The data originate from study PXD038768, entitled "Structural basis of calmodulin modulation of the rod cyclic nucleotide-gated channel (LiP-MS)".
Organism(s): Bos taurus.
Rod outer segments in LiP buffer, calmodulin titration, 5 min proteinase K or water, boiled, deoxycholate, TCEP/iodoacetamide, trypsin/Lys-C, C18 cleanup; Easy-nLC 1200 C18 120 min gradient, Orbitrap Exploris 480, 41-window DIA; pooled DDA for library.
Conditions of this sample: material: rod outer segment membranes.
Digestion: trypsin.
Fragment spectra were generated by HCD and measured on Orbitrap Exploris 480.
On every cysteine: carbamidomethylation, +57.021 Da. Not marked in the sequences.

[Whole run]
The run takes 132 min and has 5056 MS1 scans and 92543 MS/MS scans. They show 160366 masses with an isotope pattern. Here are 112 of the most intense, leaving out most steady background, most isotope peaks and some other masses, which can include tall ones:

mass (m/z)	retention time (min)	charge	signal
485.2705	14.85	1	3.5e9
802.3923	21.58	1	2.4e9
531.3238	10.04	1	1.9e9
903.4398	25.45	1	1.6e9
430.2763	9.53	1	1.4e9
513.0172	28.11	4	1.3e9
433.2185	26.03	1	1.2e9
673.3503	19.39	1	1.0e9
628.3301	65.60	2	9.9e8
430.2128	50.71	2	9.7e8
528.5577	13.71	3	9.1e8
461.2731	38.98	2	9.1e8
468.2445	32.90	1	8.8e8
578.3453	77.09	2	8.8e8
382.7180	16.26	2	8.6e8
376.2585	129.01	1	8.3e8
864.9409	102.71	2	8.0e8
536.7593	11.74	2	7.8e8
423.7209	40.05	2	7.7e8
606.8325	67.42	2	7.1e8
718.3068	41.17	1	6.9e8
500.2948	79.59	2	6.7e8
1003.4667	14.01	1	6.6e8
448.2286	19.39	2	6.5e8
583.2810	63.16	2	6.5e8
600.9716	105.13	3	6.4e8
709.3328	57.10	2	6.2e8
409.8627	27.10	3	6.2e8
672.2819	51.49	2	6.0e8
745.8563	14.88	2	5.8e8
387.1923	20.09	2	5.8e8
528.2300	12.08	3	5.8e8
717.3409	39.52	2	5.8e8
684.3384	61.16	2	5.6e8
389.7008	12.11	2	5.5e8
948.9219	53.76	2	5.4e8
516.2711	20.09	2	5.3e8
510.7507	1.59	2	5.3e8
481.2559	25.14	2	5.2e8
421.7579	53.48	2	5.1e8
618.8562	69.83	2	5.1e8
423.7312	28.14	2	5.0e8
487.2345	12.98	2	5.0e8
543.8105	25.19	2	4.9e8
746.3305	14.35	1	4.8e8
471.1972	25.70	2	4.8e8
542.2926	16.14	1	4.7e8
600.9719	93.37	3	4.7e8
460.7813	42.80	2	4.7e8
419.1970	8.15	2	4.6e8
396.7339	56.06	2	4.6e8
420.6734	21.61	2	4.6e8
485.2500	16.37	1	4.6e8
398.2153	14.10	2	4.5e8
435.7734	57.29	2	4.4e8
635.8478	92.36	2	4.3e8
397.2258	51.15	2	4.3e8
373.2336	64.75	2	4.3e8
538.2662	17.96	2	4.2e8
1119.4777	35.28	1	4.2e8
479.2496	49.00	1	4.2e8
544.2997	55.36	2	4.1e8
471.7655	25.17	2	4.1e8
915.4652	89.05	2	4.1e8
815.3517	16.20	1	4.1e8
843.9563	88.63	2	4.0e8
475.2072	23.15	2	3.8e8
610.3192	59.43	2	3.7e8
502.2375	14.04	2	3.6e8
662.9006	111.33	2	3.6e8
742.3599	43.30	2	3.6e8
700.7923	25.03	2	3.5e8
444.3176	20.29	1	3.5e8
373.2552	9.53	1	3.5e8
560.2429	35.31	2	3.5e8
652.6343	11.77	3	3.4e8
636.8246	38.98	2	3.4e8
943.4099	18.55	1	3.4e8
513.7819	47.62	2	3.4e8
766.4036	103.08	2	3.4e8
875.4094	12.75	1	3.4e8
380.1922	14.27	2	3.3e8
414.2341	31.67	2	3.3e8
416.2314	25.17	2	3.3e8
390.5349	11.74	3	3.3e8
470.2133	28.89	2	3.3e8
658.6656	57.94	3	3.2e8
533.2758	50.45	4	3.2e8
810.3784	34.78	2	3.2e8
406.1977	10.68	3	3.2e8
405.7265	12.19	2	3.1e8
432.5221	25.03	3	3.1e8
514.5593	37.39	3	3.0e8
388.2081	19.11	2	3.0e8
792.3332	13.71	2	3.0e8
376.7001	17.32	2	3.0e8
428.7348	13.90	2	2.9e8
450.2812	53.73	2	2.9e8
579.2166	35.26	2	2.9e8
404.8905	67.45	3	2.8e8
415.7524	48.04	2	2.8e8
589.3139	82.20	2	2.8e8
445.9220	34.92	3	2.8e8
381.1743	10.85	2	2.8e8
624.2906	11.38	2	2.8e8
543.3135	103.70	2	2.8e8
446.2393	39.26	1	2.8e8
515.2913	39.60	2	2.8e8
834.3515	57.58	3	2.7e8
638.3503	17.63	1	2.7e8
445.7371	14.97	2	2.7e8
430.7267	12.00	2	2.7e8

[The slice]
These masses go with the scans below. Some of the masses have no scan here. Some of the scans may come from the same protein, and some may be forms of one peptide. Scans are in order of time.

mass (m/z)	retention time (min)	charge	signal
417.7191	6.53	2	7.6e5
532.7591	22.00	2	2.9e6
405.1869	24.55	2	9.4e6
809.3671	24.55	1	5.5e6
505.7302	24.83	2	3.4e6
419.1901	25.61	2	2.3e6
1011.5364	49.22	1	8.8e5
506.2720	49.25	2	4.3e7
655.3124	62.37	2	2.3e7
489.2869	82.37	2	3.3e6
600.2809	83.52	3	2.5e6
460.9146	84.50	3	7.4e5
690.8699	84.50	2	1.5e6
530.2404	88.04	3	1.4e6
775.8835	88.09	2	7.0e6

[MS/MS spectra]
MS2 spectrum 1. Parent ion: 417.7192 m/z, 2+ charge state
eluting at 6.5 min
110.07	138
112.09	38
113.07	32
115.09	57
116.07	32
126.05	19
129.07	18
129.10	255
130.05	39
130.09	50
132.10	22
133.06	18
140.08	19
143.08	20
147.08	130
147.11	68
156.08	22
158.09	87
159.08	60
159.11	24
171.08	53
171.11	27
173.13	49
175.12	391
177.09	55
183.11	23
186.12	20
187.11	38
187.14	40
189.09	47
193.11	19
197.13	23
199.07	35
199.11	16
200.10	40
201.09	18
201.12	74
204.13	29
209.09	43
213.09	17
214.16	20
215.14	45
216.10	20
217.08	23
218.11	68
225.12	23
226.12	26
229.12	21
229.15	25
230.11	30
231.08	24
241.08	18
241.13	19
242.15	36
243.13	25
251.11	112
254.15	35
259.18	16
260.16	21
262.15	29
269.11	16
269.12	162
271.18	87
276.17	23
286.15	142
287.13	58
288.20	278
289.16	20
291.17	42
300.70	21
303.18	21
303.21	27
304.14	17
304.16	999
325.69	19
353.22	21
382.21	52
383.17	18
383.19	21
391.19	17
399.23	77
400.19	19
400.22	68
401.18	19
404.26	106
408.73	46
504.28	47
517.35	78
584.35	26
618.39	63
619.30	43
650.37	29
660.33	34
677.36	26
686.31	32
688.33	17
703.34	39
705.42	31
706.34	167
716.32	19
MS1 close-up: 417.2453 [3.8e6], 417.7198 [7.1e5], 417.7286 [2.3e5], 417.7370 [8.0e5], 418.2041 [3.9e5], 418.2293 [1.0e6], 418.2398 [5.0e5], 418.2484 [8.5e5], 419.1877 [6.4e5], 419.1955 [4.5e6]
Top hit: KSDLESR
Chance of being right: 0.90
Source protein: RAB2A, member RAS oncogene family (RAB2A, A0AAA9T5U4)
Matched peaks: y1 175.12, y2 262.15, y3 391.19, y4 504.28, y5 619.30, y6 706.34, y1-17 158.09, y6-18 688.33, b2-17 199.11, imm. R-17 112.09

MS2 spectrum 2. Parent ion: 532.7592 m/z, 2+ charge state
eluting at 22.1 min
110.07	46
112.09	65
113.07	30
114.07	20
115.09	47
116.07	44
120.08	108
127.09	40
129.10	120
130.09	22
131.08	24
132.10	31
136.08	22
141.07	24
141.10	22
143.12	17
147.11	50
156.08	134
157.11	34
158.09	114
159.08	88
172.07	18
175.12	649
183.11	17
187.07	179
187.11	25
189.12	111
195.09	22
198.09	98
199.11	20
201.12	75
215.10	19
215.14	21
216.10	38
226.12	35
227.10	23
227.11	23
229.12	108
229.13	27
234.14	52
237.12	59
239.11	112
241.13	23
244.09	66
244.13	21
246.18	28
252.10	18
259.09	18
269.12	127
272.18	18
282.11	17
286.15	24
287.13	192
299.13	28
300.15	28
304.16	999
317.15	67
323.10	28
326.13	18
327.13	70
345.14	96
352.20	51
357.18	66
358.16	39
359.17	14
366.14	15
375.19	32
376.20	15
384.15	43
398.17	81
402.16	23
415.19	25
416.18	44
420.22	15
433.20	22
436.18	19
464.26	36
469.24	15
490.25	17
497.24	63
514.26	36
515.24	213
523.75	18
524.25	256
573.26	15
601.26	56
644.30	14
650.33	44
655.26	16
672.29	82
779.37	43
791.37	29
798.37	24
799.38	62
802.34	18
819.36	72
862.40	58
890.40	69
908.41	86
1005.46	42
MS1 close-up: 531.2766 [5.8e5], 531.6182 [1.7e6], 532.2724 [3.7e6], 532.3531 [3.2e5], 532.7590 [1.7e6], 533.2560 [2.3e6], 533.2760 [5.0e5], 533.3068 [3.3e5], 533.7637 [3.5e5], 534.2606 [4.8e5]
Top hit: REEGEAFAR
Chance of being right: 0.99
Source protein: a variant or close relative of RAB2A, member RAS oncogene family (RAB2A, A0AAA9T5U4)
Matched peaks: y1 175.12, y4 464.26, y6 650.33, y7 779.37, y8 908.41, b2 286.15, b3 415.19, b5 601.26, b6 672.29, b7 819.36, b8 890.40, y1-18 157.11, y1-17 158.09, y2-17 229.13, y3-17 376.20, b2-17 269.12, b3-17 398.17, b6-17 655.26, b7-17 802.34, a5 573.26, a6 644.30, a7 791.37, a8 862.40, p-18^2 523.75, p-17^2 524.25, imm. R-17 112.09, imm. F 120.08

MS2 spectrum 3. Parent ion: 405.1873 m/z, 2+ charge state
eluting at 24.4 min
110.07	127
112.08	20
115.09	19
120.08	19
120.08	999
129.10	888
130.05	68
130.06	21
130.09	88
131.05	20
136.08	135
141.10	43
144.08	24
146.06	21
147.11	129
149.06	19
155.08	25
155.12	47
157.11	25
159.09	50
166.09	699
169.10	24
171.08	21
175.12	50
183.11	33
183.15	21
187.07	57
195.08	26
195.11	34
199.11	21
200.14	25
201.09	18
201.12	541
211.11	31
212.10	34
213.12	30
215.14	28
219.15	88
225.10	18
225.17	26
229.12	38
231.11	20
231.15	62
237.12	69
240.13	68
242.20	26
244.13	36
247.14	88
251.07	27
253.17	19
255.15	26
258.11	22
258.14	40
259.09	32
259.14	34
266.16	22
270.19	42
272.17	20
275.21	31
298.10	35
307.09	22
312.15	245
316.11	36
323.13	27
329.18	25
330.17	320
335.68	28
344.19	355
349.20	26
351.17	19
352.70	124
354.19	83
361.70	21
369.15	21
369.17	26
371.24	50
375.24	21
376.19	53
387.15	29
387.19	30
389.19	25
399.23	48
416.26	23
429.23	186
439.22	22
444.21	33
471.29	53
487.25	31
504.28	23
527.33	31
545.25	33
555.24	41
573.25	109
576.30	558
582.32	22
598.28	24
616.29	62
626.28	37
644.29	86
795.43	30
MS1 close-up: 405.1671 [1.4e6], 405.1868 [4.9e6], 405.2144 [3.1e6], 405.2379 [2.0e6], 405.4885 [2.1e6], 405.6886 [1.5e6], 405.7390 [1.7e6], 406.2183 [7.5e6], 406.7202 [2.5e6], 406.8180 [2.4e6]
Top hit: KEEGEAF
Chance of being right: 0.95
Source protein: RAB2A, member RAS oncogene family (RAB2A, A0AAA9T5U4)
Matched peaks: y1 166.09, y2 237.12, b2 258.14, b3 387.19, b4 444.21, b5 573.25, b6 644.29, b2-18 240.13, b3-18 369.17, b5-18 555.24, b6-18 626.28, a5 545.25, a6 616.29, int(GEA) 258.11, int(EEG-18) 298.10, int(EEG) 316.11, int(EGEA) 387.15, imm. F 120.08

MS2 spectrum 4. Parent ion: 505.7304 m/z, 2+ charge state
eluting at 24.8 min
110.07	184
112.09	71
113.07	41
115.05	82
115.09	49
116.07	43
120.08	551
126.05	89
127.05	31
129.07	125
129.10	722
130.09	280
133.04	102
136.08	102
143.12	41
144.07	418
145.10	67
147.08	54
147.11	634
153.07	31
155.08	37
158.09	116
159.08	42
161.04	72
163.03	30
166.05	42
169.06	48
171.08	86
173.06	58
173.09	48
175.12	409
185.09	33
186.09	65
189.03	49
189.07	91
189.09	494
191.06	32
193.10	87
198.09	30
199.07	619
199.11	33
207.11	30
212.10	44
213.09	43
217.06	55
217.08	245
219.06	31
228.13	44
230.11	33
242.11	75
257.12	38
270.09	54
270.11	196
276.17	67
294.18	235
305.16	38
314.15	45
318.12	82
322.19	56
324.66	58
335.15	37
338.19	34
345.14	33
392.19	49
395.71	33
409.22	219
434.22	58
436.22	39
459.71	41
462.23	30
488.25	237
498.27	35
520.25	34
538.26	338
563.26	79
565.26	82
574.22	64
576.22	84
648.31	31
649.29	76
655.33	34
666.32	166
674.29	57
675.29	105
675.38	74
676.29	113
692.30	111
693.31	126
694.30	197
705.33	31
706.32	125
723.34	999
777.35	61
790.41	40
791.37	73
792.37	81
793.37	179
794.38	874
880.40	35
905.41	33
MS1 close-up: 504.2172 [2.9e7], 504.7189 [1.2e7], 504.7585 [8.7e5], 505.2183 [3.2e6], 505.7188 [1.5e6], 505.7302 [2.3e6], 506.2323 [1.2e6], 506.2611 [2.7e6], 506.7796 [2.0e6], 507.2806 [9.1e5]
Top hit: DTAGQESFR
Chance of being right: 0.99
Source protein: RAB2A, member RAS oncogene family (RAB2A, A0AAA9T5U4)
Matched peaks: y1 175.12, y2 322.19, y3 409.22, y4 538.26, y5 666.32, y6 723.34, y7 794.38, b2 217.08, b4 345.14, y1-17 158.09, y2-17 305.16, y3-17 392.19, y4-18 520.25, y5-18 648.31, y5-17 649.29, y5-18^2 324.66, y6-18 705.33, y6-17 706.32, y7-17 777.35, b2-18 199.07, b3-18 270.11, a2 189.09, int(AG) 129.07, int(TA-28) 145.10, int(TA-18) 155.08, int(TA) 173.09, int(GQ) 186.09, int(TAG-18) 212.10, int(TAG) 230.11, int(AGQ) 257.12, imm. R-17 112.09, imm. F 120.08

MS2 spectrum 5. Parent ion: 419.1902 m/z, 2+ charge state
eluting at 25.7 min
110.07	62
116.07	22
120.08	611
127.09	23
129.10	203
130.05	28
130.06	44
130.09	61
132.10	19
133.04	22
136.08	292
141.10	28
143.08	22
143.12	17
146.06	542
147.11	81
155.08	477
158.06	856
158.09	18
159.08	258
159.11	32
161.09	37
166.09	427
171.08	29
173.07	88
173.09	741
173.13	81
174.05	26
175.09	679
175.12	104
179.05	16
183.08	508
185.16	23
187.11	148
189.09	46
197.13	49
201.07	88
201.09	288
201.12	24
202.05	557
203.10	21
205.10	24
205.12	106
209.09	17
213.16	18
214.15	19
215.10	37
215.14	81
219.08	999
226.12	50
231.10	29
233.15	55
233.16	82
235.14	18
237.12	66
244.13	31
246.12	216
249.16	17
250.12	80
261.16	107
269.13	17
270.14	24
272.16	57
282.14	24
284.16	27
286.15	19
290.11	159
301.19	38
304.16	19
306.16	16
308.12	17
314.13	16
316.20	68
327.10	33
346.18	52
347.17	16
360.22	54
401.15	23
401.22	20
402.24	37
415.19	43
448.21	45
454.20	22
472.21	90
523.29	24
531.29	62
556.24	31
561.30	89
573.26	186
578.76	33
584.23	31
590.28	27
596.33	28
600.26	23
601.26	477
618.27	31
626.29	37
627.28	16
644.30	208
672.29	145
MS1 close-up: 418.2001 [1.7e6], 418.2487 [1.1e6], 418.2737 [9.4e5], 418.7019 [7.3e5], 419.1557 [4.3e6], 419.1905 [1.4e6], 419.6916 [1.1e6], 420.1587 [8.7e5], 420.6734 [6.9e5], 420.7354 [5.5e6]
Top hit: REEGEAF
Chance of being right: 0.45
Source protein: a variant or close relative of RAB2A, member RAS oncogene family (RAB2A, A0AAA9T5U4), if the peptide is right
Matched peaks: y1 166.09, y2 237.12, b2 286.15, b3 415.19, b4 472.21, b5 601.26, b6 672.29, b2-17 269.13, b5-17 584.23, a5 573.26, a6 644.30, imm. F 120.08

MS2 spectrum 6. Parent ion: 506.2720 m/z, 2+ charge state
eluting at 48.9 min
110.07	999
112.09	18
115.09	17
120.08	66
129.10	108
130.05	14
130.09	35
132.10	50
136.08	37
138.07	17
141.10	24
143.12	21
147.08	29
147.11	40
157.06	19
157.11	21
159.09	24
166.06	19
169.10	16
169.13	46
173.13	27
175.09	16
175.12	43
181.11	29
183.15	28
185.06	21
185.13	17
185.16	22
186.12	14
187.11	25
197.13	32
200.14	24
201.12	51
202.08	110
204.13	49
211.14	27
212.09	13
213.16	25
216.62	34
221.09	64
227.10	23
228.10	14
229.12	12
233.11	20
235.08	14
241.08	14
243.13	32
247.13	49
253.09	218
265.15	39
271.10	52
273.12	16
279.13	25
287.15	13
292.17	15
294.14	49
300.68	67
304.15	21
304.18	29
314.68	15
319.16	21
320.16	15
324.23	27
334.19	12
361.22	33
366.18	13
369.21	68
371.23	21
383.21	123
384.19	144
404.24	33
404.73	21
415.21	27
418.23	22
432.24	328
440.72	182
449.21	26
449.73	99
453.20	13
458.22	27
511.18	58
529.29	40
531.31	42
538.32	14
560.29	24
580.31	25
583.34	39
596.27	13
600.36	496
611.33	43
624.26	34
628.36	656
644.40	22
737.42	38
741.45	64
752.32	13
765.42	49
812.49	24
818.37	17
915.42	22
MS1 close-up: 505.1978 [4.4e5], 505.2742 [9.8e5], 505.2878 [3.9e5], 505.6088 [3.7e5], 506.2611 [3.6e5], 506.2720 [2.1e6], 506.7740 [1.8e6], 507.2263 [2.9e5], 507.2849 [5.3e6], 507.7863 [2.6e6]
Top hit: RFQPVHDL
Chance of being right: 0.98
Source protein: RAB2A, member RAS oncogene family (RAB2A, A0AAA9T5U4)
Matched peaks: y1 132.10, y2 247.13, y3 384.19, y5 580.31, b2 304.18, b3 432.24, b4 529.29, b4^2 265.15, b5 628.36, b5^2 314.68, b6 765.42, b6^2 383.21, b7^2 440.72, y2-18 229.12, y3-18 366.18, b2-17 287.15, b3-17 415.21, b5-17 611.33, a3 404.24, a5 600.36, a6 737.42, int(PV-28) 169.13, int(PV) 197.13, int(HD) 253.09, int(PVH) 334.19, int(PVHD) 449.21, imm. H 110.07, imm. R-17 112.09, imm. F 120.08

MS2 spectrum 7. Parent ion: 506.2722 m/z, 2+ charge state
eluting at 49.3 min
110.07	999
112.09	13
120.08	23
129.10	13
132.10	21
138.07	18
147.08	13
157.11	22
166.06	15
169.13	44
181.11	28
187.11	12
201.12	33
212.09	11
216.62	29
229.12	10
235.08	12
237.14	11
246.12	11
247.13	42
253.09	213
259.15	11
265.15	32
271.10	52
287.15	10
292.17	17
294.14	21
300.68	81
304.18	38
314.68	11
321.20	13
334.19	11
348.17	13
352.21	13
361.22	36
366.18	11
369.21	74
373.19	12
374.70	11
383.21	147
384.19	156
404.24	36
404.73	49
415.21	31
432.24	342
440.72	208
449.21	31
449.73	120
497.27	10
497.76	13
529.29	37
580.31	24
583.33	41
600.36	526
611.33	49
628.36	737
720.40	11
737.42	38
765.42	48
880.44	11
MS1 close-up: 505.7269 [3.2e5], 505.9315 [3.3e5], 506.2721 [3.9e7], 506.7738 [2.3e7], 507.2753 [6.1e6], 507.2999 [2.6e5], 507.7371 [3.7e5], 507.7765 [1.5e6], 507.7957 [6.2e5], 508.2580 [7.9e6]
Same precursor as scan 6 and at about the same time. Recurring here: that scan's b5^2, b6, b6^2, b7^2, y1, y2, y3 and y5.
Top hit: RFQPVHDL
Chance of being right: 0.99
Source protein: RAB2A, member RAS oncogene family (RAB2A, A0AAA9T5U4)
Matched peaks: y1 132.10, y2 247.13, y3 384.19, y5 580.31, b2 304.18, b3 432.24, b4 529.29, b4^2 265.15, b5 628.36, b5^2 314.68, b6 765.42, b6^2 383.21, b7 880.44, b7^2 440.72, y2-18 229.12, y3-18 366.18, b2-17 287.15, b3-17 415.21, b5-17 611.33, b6-17^2 374.70, a3 404.24, a5 600.36, a6 737.42, p-18^2 497.27, p-17^2 497.76, int(VH) 237.14, int(HD) 253.09, int(PVH) 334.19, int(FQP) 373.19, int(PVHD) 449.21, imm. H 110.07, imm. R-17 112.09, imm. F 120.08

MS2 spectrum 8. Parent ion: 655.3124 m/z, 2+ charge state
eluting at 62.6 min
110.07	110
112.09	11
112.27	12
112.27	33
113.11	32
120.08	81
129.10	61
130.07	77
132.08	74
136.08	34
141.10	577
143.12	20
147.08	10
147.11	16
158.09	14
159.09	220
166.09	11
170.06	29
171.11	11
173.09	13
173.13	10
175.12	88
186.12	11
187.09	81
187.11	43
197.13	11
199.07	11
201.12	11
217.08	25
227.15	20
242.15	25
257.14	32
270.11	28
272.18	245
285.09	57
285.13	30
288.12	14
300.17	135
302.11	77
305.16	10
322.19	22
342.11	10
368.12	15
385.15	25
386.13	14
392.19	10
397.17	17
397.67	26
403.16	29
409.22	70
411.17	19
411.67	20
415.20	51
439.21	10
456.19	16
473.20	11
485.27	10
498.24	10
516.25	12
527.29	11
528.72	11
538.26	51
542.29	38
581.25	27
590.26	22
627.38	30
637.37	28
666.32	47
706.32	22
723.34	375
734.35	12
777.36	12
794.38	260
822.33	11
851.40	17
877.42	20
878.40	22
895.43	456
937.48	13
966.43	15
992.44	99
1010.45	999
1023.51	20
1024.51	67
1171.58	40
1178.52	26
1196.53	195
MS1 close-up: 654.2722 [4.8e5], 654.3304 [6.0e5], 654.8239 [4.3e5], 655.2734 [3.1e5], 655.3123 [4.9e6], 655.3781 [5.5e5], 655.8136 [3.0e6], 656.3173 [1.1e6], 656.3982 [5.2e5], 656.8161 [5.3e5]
Against scan 4, this peptide measures about 299.16 Da heavier. Recurring here: scan 4's y1, y2, y3, y4, y5, y6 and y7. Shifted by that mass: that scan's b2 to 516.25 (b4 here).
Top hit: IWDTAGQESFR
Chance of being right: 0.99
Source protein: RAB2A, member RAS oncogene family (RAB2A, A0AAA9T5U4)
Matched peaks: y1 175.12, y2 322.19, y3 409.22, y4 538.26, y5 666.32, y6 723.34, y7 794.38, y8 895.43, y9 1010.45, y10 1196.53, b2 300.17, b3 415.20, b4 516.25, y1-17 158.09, y2-17 305.16, y3-17 392.19, y6-17 706.32, y7-17 777.36, y8-18 877.42, y8-17 878.40, y8-18^2 439.21, y9-18 992.44, y10-18 1178.52, y10-17^2 590.26, b4-18 498.24, a2 272.18, int(TA) 173.09, int(DT-18) 199.07, int(DT) 217.08, int(DTA-18) 270.11, int(DTA) 288.12, int(WD) 302.11, int(WDT-18) 385.15, int(WDT) 403.16, imm. R-17 112.09, imm. F 120.08, imm. W 159.09

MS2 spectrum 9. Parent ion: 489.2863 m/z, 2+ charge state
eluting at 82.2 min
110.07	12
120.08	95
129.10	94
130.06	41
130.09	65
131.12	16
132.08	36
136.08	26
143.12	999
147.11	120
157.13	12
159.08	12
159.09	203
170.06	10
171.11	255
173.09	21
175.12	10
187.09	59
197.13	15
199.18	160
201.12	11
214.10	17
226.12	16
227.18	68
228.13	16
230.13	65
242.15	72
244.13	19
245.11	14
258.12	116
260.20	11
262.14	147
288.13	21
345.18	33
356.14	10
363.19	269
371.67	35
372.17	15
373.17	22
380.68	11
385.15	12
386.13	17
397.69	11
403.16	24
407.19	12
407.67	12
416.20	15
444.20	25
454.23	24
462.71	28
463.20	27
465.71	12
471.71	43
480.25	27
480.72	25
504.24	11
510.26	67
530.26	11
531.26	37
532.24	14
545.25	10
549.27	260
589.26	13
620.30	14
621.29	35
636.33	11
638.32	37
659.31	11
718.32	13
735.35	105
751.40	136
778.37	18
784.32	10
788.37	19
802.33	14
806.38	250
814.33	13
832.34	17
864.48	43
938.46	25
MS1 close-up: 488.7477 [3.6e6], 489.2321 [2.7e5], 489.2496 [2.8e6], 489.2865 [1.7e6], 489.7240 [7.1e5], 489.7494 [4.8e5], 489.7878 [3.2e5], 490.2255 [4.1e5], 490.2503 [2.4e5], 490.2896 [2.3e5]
Top hit: LLLQFTDK
Chance of being right: 0.99
Source protein: RAB2A, member RAS oncogene family (RAB2A, A0AAA9T5U4)
Matched peaks: y1 147.11, y2 262.14, y3 363.19, y4 510.26, y5 638.32, y6 751.40, y7 864.48, b2 227.18, y1-18 129.10, y1-17 130.09, y2-18 244.13, y2-17 245.11, y3-18 345.18, y5-18 620.30, y5-17 621.29, a2 199.18, imm. F 120.08

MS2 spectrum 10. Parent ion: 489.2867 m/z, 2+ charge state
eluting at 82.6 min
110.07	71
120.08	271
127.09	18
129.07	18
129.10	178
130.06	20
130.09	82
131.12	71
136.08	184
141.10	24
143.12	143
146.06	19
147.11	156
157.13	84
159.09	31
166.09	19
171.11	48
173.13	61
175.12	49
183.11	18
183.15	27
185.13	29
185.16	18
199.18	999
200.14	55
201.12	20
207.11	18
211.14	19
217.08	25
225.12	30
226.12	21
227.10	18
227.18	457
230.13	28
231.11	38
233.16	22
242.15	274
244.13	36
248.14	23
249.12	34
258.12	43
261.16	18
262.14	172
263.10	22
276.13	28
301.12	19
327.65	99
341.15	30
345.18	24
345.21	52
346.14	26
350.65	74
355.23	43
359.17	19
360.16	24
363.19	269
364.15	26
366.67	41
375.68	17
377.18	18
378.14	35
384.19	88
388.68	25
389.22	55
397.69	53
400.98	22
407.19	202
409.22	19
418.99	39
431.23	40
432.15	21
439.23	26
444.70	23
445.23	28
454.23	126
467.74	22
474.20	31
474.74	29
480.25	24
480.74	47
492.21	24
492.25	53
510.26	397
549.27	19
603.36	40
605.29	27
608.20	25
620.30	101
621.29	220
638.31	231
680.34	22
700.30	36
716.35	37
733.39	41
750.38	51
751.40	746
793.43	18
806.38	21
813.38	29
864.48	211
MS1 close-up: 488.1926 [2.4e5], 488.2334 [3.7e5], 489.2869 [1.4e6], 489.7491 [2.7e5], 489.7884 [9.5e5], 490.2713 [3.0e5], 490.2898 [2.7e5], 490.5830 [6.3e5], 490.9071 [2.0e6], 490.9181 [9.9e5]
Same precursor as scan 9 and at about the same time. Recurring here: that scan's b2, y1, y2, y3, y4, y5, y6 and y7.
Top hit: LLLQFTDK
Chance of being right: 0.99
Source protein: RAB2A, member RAS oncogene family (RAB2A, A0AAA9T5U4)
Matched peaks: y1 147.11, y2 262.14, y3 363.19, y4 510.26, y5 638.31, y6 751.40, y7 864.48, b2 227.18, y1-18 129.10, y1-17 130.09, y2-18 244.13, y3-18 345.18, y4-18 492.25, y5-18 620.30, y5-17 621.29, y6-18 733.39, a2 199.18, int(TD) 217.08, int(FT-18) 231.11, int(LQ) 242.15, int(QF-28) 248.14, int(FT) 249.12, int(QF) 276.13, int(FTD-18) 346.14, int(LLQ) 355.23, int(QFT-18) 359.17, int(FTD) 364.15, int(QFT) 377.18, int(LQF) 389.22, int(QFTD) 492.21, imm. F 120.08

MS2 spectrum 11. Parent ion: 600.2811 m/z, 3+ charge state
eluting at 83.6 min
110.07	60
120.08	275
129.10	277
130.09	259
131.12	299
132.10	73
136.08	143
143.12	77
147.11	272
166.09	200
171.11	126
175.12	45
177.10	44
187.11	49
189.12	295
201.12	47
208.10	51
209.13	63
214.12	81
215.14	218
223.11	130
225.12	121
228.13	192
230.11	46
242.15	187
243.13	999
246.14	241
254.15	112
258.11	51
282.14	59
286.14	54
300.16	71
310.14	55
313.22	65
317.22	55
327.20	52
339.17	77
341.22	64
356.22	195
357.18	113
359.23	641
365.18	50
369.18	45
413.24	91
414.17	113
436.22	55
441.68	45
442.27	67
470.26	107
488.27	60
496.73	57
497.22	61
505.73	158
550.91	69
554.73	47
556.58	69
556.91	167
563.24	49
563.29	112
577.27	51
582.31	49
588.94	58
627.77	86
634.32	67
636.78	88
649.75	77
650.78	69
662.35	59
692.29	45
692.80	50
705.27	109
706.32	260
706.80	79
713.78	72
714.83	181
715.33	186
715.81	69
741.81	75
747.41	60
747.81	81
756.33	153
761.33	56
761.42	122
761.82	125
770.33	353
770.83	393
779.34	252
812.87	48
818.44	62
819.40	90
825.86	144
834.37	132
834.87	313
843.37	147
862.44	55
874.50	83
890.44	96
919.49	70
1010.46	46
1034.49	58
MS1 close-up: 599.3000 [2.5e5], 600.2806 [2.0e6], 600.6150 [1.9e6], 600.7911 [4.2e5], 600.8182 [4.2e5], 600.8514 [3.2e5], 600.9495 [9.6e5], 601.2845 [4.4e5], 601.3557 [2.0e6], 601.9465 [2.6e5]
Top hit: unassigned

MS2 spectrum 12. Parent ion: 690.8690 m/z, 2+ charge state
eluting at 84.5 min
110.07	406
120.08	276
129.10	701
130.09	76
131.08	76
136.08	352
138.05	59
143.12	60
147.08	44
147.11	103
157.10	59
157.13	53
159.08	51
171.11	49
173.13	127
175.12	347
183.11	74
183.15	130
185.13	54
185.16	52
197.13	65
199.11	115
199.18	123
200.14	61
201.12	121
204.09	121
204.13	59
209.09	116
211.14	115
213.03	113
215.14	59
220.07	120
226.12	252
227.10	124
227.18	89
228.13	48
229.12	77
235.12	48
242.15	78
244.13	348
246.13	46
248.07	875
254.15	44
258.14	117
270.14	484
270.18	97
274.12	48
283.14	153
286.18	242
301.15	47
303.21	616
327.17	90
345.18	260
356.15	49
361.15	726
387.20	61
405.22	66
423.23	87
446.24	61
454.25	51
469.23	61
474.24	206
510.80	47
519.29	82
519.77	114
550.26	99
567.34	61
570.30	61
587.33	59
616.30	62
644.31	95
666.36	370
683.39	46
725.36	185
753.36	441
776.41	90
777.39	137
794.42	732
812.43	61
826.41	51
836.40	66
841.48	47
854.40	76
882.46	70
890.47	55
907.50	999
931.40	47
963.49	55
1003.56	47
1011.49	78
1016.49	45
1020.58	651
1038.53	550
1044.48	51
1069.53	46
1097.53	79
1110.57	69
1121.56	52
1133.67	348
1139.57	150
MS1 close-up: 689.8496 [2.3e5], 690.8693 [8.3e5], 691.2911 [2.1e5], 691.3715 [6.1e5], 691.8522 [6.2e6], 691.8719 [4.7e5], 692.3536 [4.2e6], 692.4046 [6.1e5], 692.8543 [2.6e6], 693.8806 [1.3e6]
Top hit: SCLLLQFTDKR
Chance of being right: 0.99
Source protein: RAB2A, member RAS oncogene family (RAB2A, A0AAA9T5U4)
Matched peaks: y1 175.12, y2 303.21, y4 519.29, y5 666.36, y6 794.42, y7 907.50, y7^2 454.25, y8 1020.58, y8^2 510.80, y9 1133.67, y9^2 567.34, b2 248.07, b3 361.15, b4 474.24, b5 587.33, b8 963.49, y6-18 776.41, y6-17 777.39, y7-17 890.47, y8-17 1003.56, a2 220.07, a4 446.24, int(LL-28) 199.18, int(LL) 227.18, int(LQ) 242.15, int(DK) 244.13, int(CL-28) 246.13, int(CL) 274.12, int(TDK-18) 327.17, int(TDK) 345.18, int(CLL) 387.20, imm. F 120.08

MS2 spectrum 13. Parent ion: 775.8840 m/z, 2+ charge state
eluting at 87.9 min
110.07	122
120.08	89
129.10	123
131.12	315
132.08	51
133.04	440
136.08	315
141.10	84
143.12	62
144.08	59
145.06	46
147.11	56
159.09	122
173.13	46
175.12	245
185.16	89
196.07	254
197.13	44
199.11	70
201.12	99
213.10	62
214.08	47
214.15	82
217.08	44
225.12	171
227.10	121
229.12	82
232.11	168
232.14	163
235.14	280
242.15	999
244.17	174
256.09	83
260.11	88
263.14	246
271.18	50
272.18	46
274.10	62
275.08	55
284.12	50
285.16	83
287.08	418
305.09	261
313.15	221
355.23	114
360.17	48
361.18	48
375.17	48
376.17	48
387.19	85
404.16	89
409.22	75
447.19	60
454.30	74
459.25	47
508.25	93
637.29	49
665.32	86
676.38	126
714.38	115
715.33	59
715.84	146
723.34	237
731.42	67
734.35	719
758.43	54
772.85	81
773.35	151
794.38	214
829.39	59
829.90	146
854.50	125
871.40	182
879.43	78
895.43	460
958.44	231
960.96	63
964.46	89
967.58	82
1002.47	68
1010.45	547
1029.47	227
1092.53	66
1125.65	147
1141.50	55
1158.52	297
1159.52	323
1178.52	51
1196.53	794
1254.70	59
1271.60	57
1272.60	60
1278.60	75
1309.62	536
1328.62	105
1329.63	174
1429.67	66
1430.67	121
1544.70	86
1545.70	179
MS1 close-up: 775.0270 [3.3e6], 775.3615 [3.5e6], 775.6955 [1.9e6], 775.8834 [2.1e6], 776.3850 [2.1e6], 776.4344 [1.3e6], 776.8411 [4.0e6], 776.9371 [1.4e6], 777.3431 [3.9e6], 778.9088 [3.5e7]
Against scan 8, this peptide measures about 241.14 Da heavier. Recurring here: that scan's y1, y3, y6, y7, y8, y9 and y10.
Top hit: LQIWDTAGQESFR
Chance of being right: 0.99
Source protein: RAB2A, member RAS oncogene family (RAB2A, A0AAA9T5U4)
Matched peaks: y1 175.12, y3 409.22, y6 723.34, y7 794.38, y8 895.43, y9 1010.45, y10 1196.53, y11 1309.62, b2 242.15, b3 355.23, y10-18 1178.52, b2-17 225.12, a2 214.15, imm. F 120.08, imm. W 159.09
Probably mixed in: NCWQNYLDFHR [z=2] - b2 275.08, y3 459.25, y7 964.46, y8 1092.53, y9 1278.60

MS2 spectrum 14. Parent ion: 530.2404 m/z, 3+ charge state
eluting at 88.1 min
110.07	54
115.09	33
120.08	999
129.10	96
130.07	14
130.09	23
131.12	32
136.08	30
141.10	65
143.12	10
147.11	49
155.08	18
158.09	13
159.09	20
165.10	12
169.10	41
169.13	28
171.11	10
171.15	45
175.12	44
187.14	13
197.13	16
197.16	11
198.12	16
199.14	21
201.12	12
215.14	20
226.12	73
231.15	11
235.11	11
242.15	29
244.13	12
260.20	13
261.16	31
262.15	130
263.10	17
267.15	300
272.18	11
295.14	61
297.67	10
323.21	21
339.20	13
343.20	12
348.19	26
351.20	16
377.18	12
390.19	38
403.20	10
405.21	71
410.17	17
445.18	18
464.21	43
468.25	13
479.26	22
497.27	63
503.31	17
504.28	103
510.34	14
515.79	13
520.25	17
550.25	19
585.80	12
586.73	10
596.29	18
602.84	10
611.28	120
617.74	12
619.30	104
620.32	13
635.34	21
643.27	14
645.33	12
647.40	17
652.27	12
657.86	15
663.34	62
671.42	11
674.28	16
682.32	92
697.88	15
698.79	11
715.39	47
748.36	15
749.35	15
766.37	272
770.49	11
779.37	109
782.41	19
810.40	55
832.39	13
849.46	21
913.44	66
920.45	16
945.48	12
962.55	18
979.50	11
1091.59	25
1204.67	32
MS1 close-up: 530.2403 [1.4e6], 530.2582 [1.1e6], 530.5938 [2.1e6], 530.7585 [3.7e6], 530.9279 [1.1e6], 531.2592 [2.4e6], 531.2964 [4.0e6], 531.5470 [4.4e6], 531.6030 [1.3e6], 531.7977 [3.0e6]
Top hit: no reliable match

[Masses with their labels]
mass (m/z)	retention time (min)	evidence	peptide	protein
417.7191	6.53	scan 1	KSDLESR	RAB2A
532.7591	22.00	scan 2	REEGEAFAR	a variant or close relative of RAB2A
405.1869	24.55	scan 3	KEEGEAF	RAB2A
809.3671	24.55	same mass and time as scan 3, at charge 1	KEEGEAF	RAB2A
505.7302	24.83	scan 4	DTAGQESFR	RAB2A
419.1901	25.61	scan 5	REEGEAF (only a guess)	a variant or close relative of RAB2A, if the peptide is right
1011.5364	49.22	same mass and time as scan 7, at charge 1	RFQPVHDL	RAB2A
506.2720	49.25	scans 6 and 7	RFQPVHDL	RAB2A
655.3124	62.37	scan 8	IWDTAGQESFR	RAB2A
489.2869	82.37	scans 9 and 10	LLLQFTDK	RAB2A
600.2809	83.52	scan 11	unknown	-
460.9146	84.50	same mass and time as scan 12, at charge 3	SCLLLQFTDKR	RAB2A
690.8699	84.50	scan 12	SCLLLQFTDKR	RAB2A
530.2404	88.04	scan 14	unknown	-
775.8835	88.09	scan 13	LQIWDTAGQESFR	RAB2A

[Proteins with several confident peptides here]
- Scans 1, 2, 3, 4, 6, 7, 8, 9, 10, 12 and 13: 9 peptides of RAB2A, member RAS oncogene family (RAB2A, A0AAA9T5U4) or of its close relatives. Scan 5 may belong here too.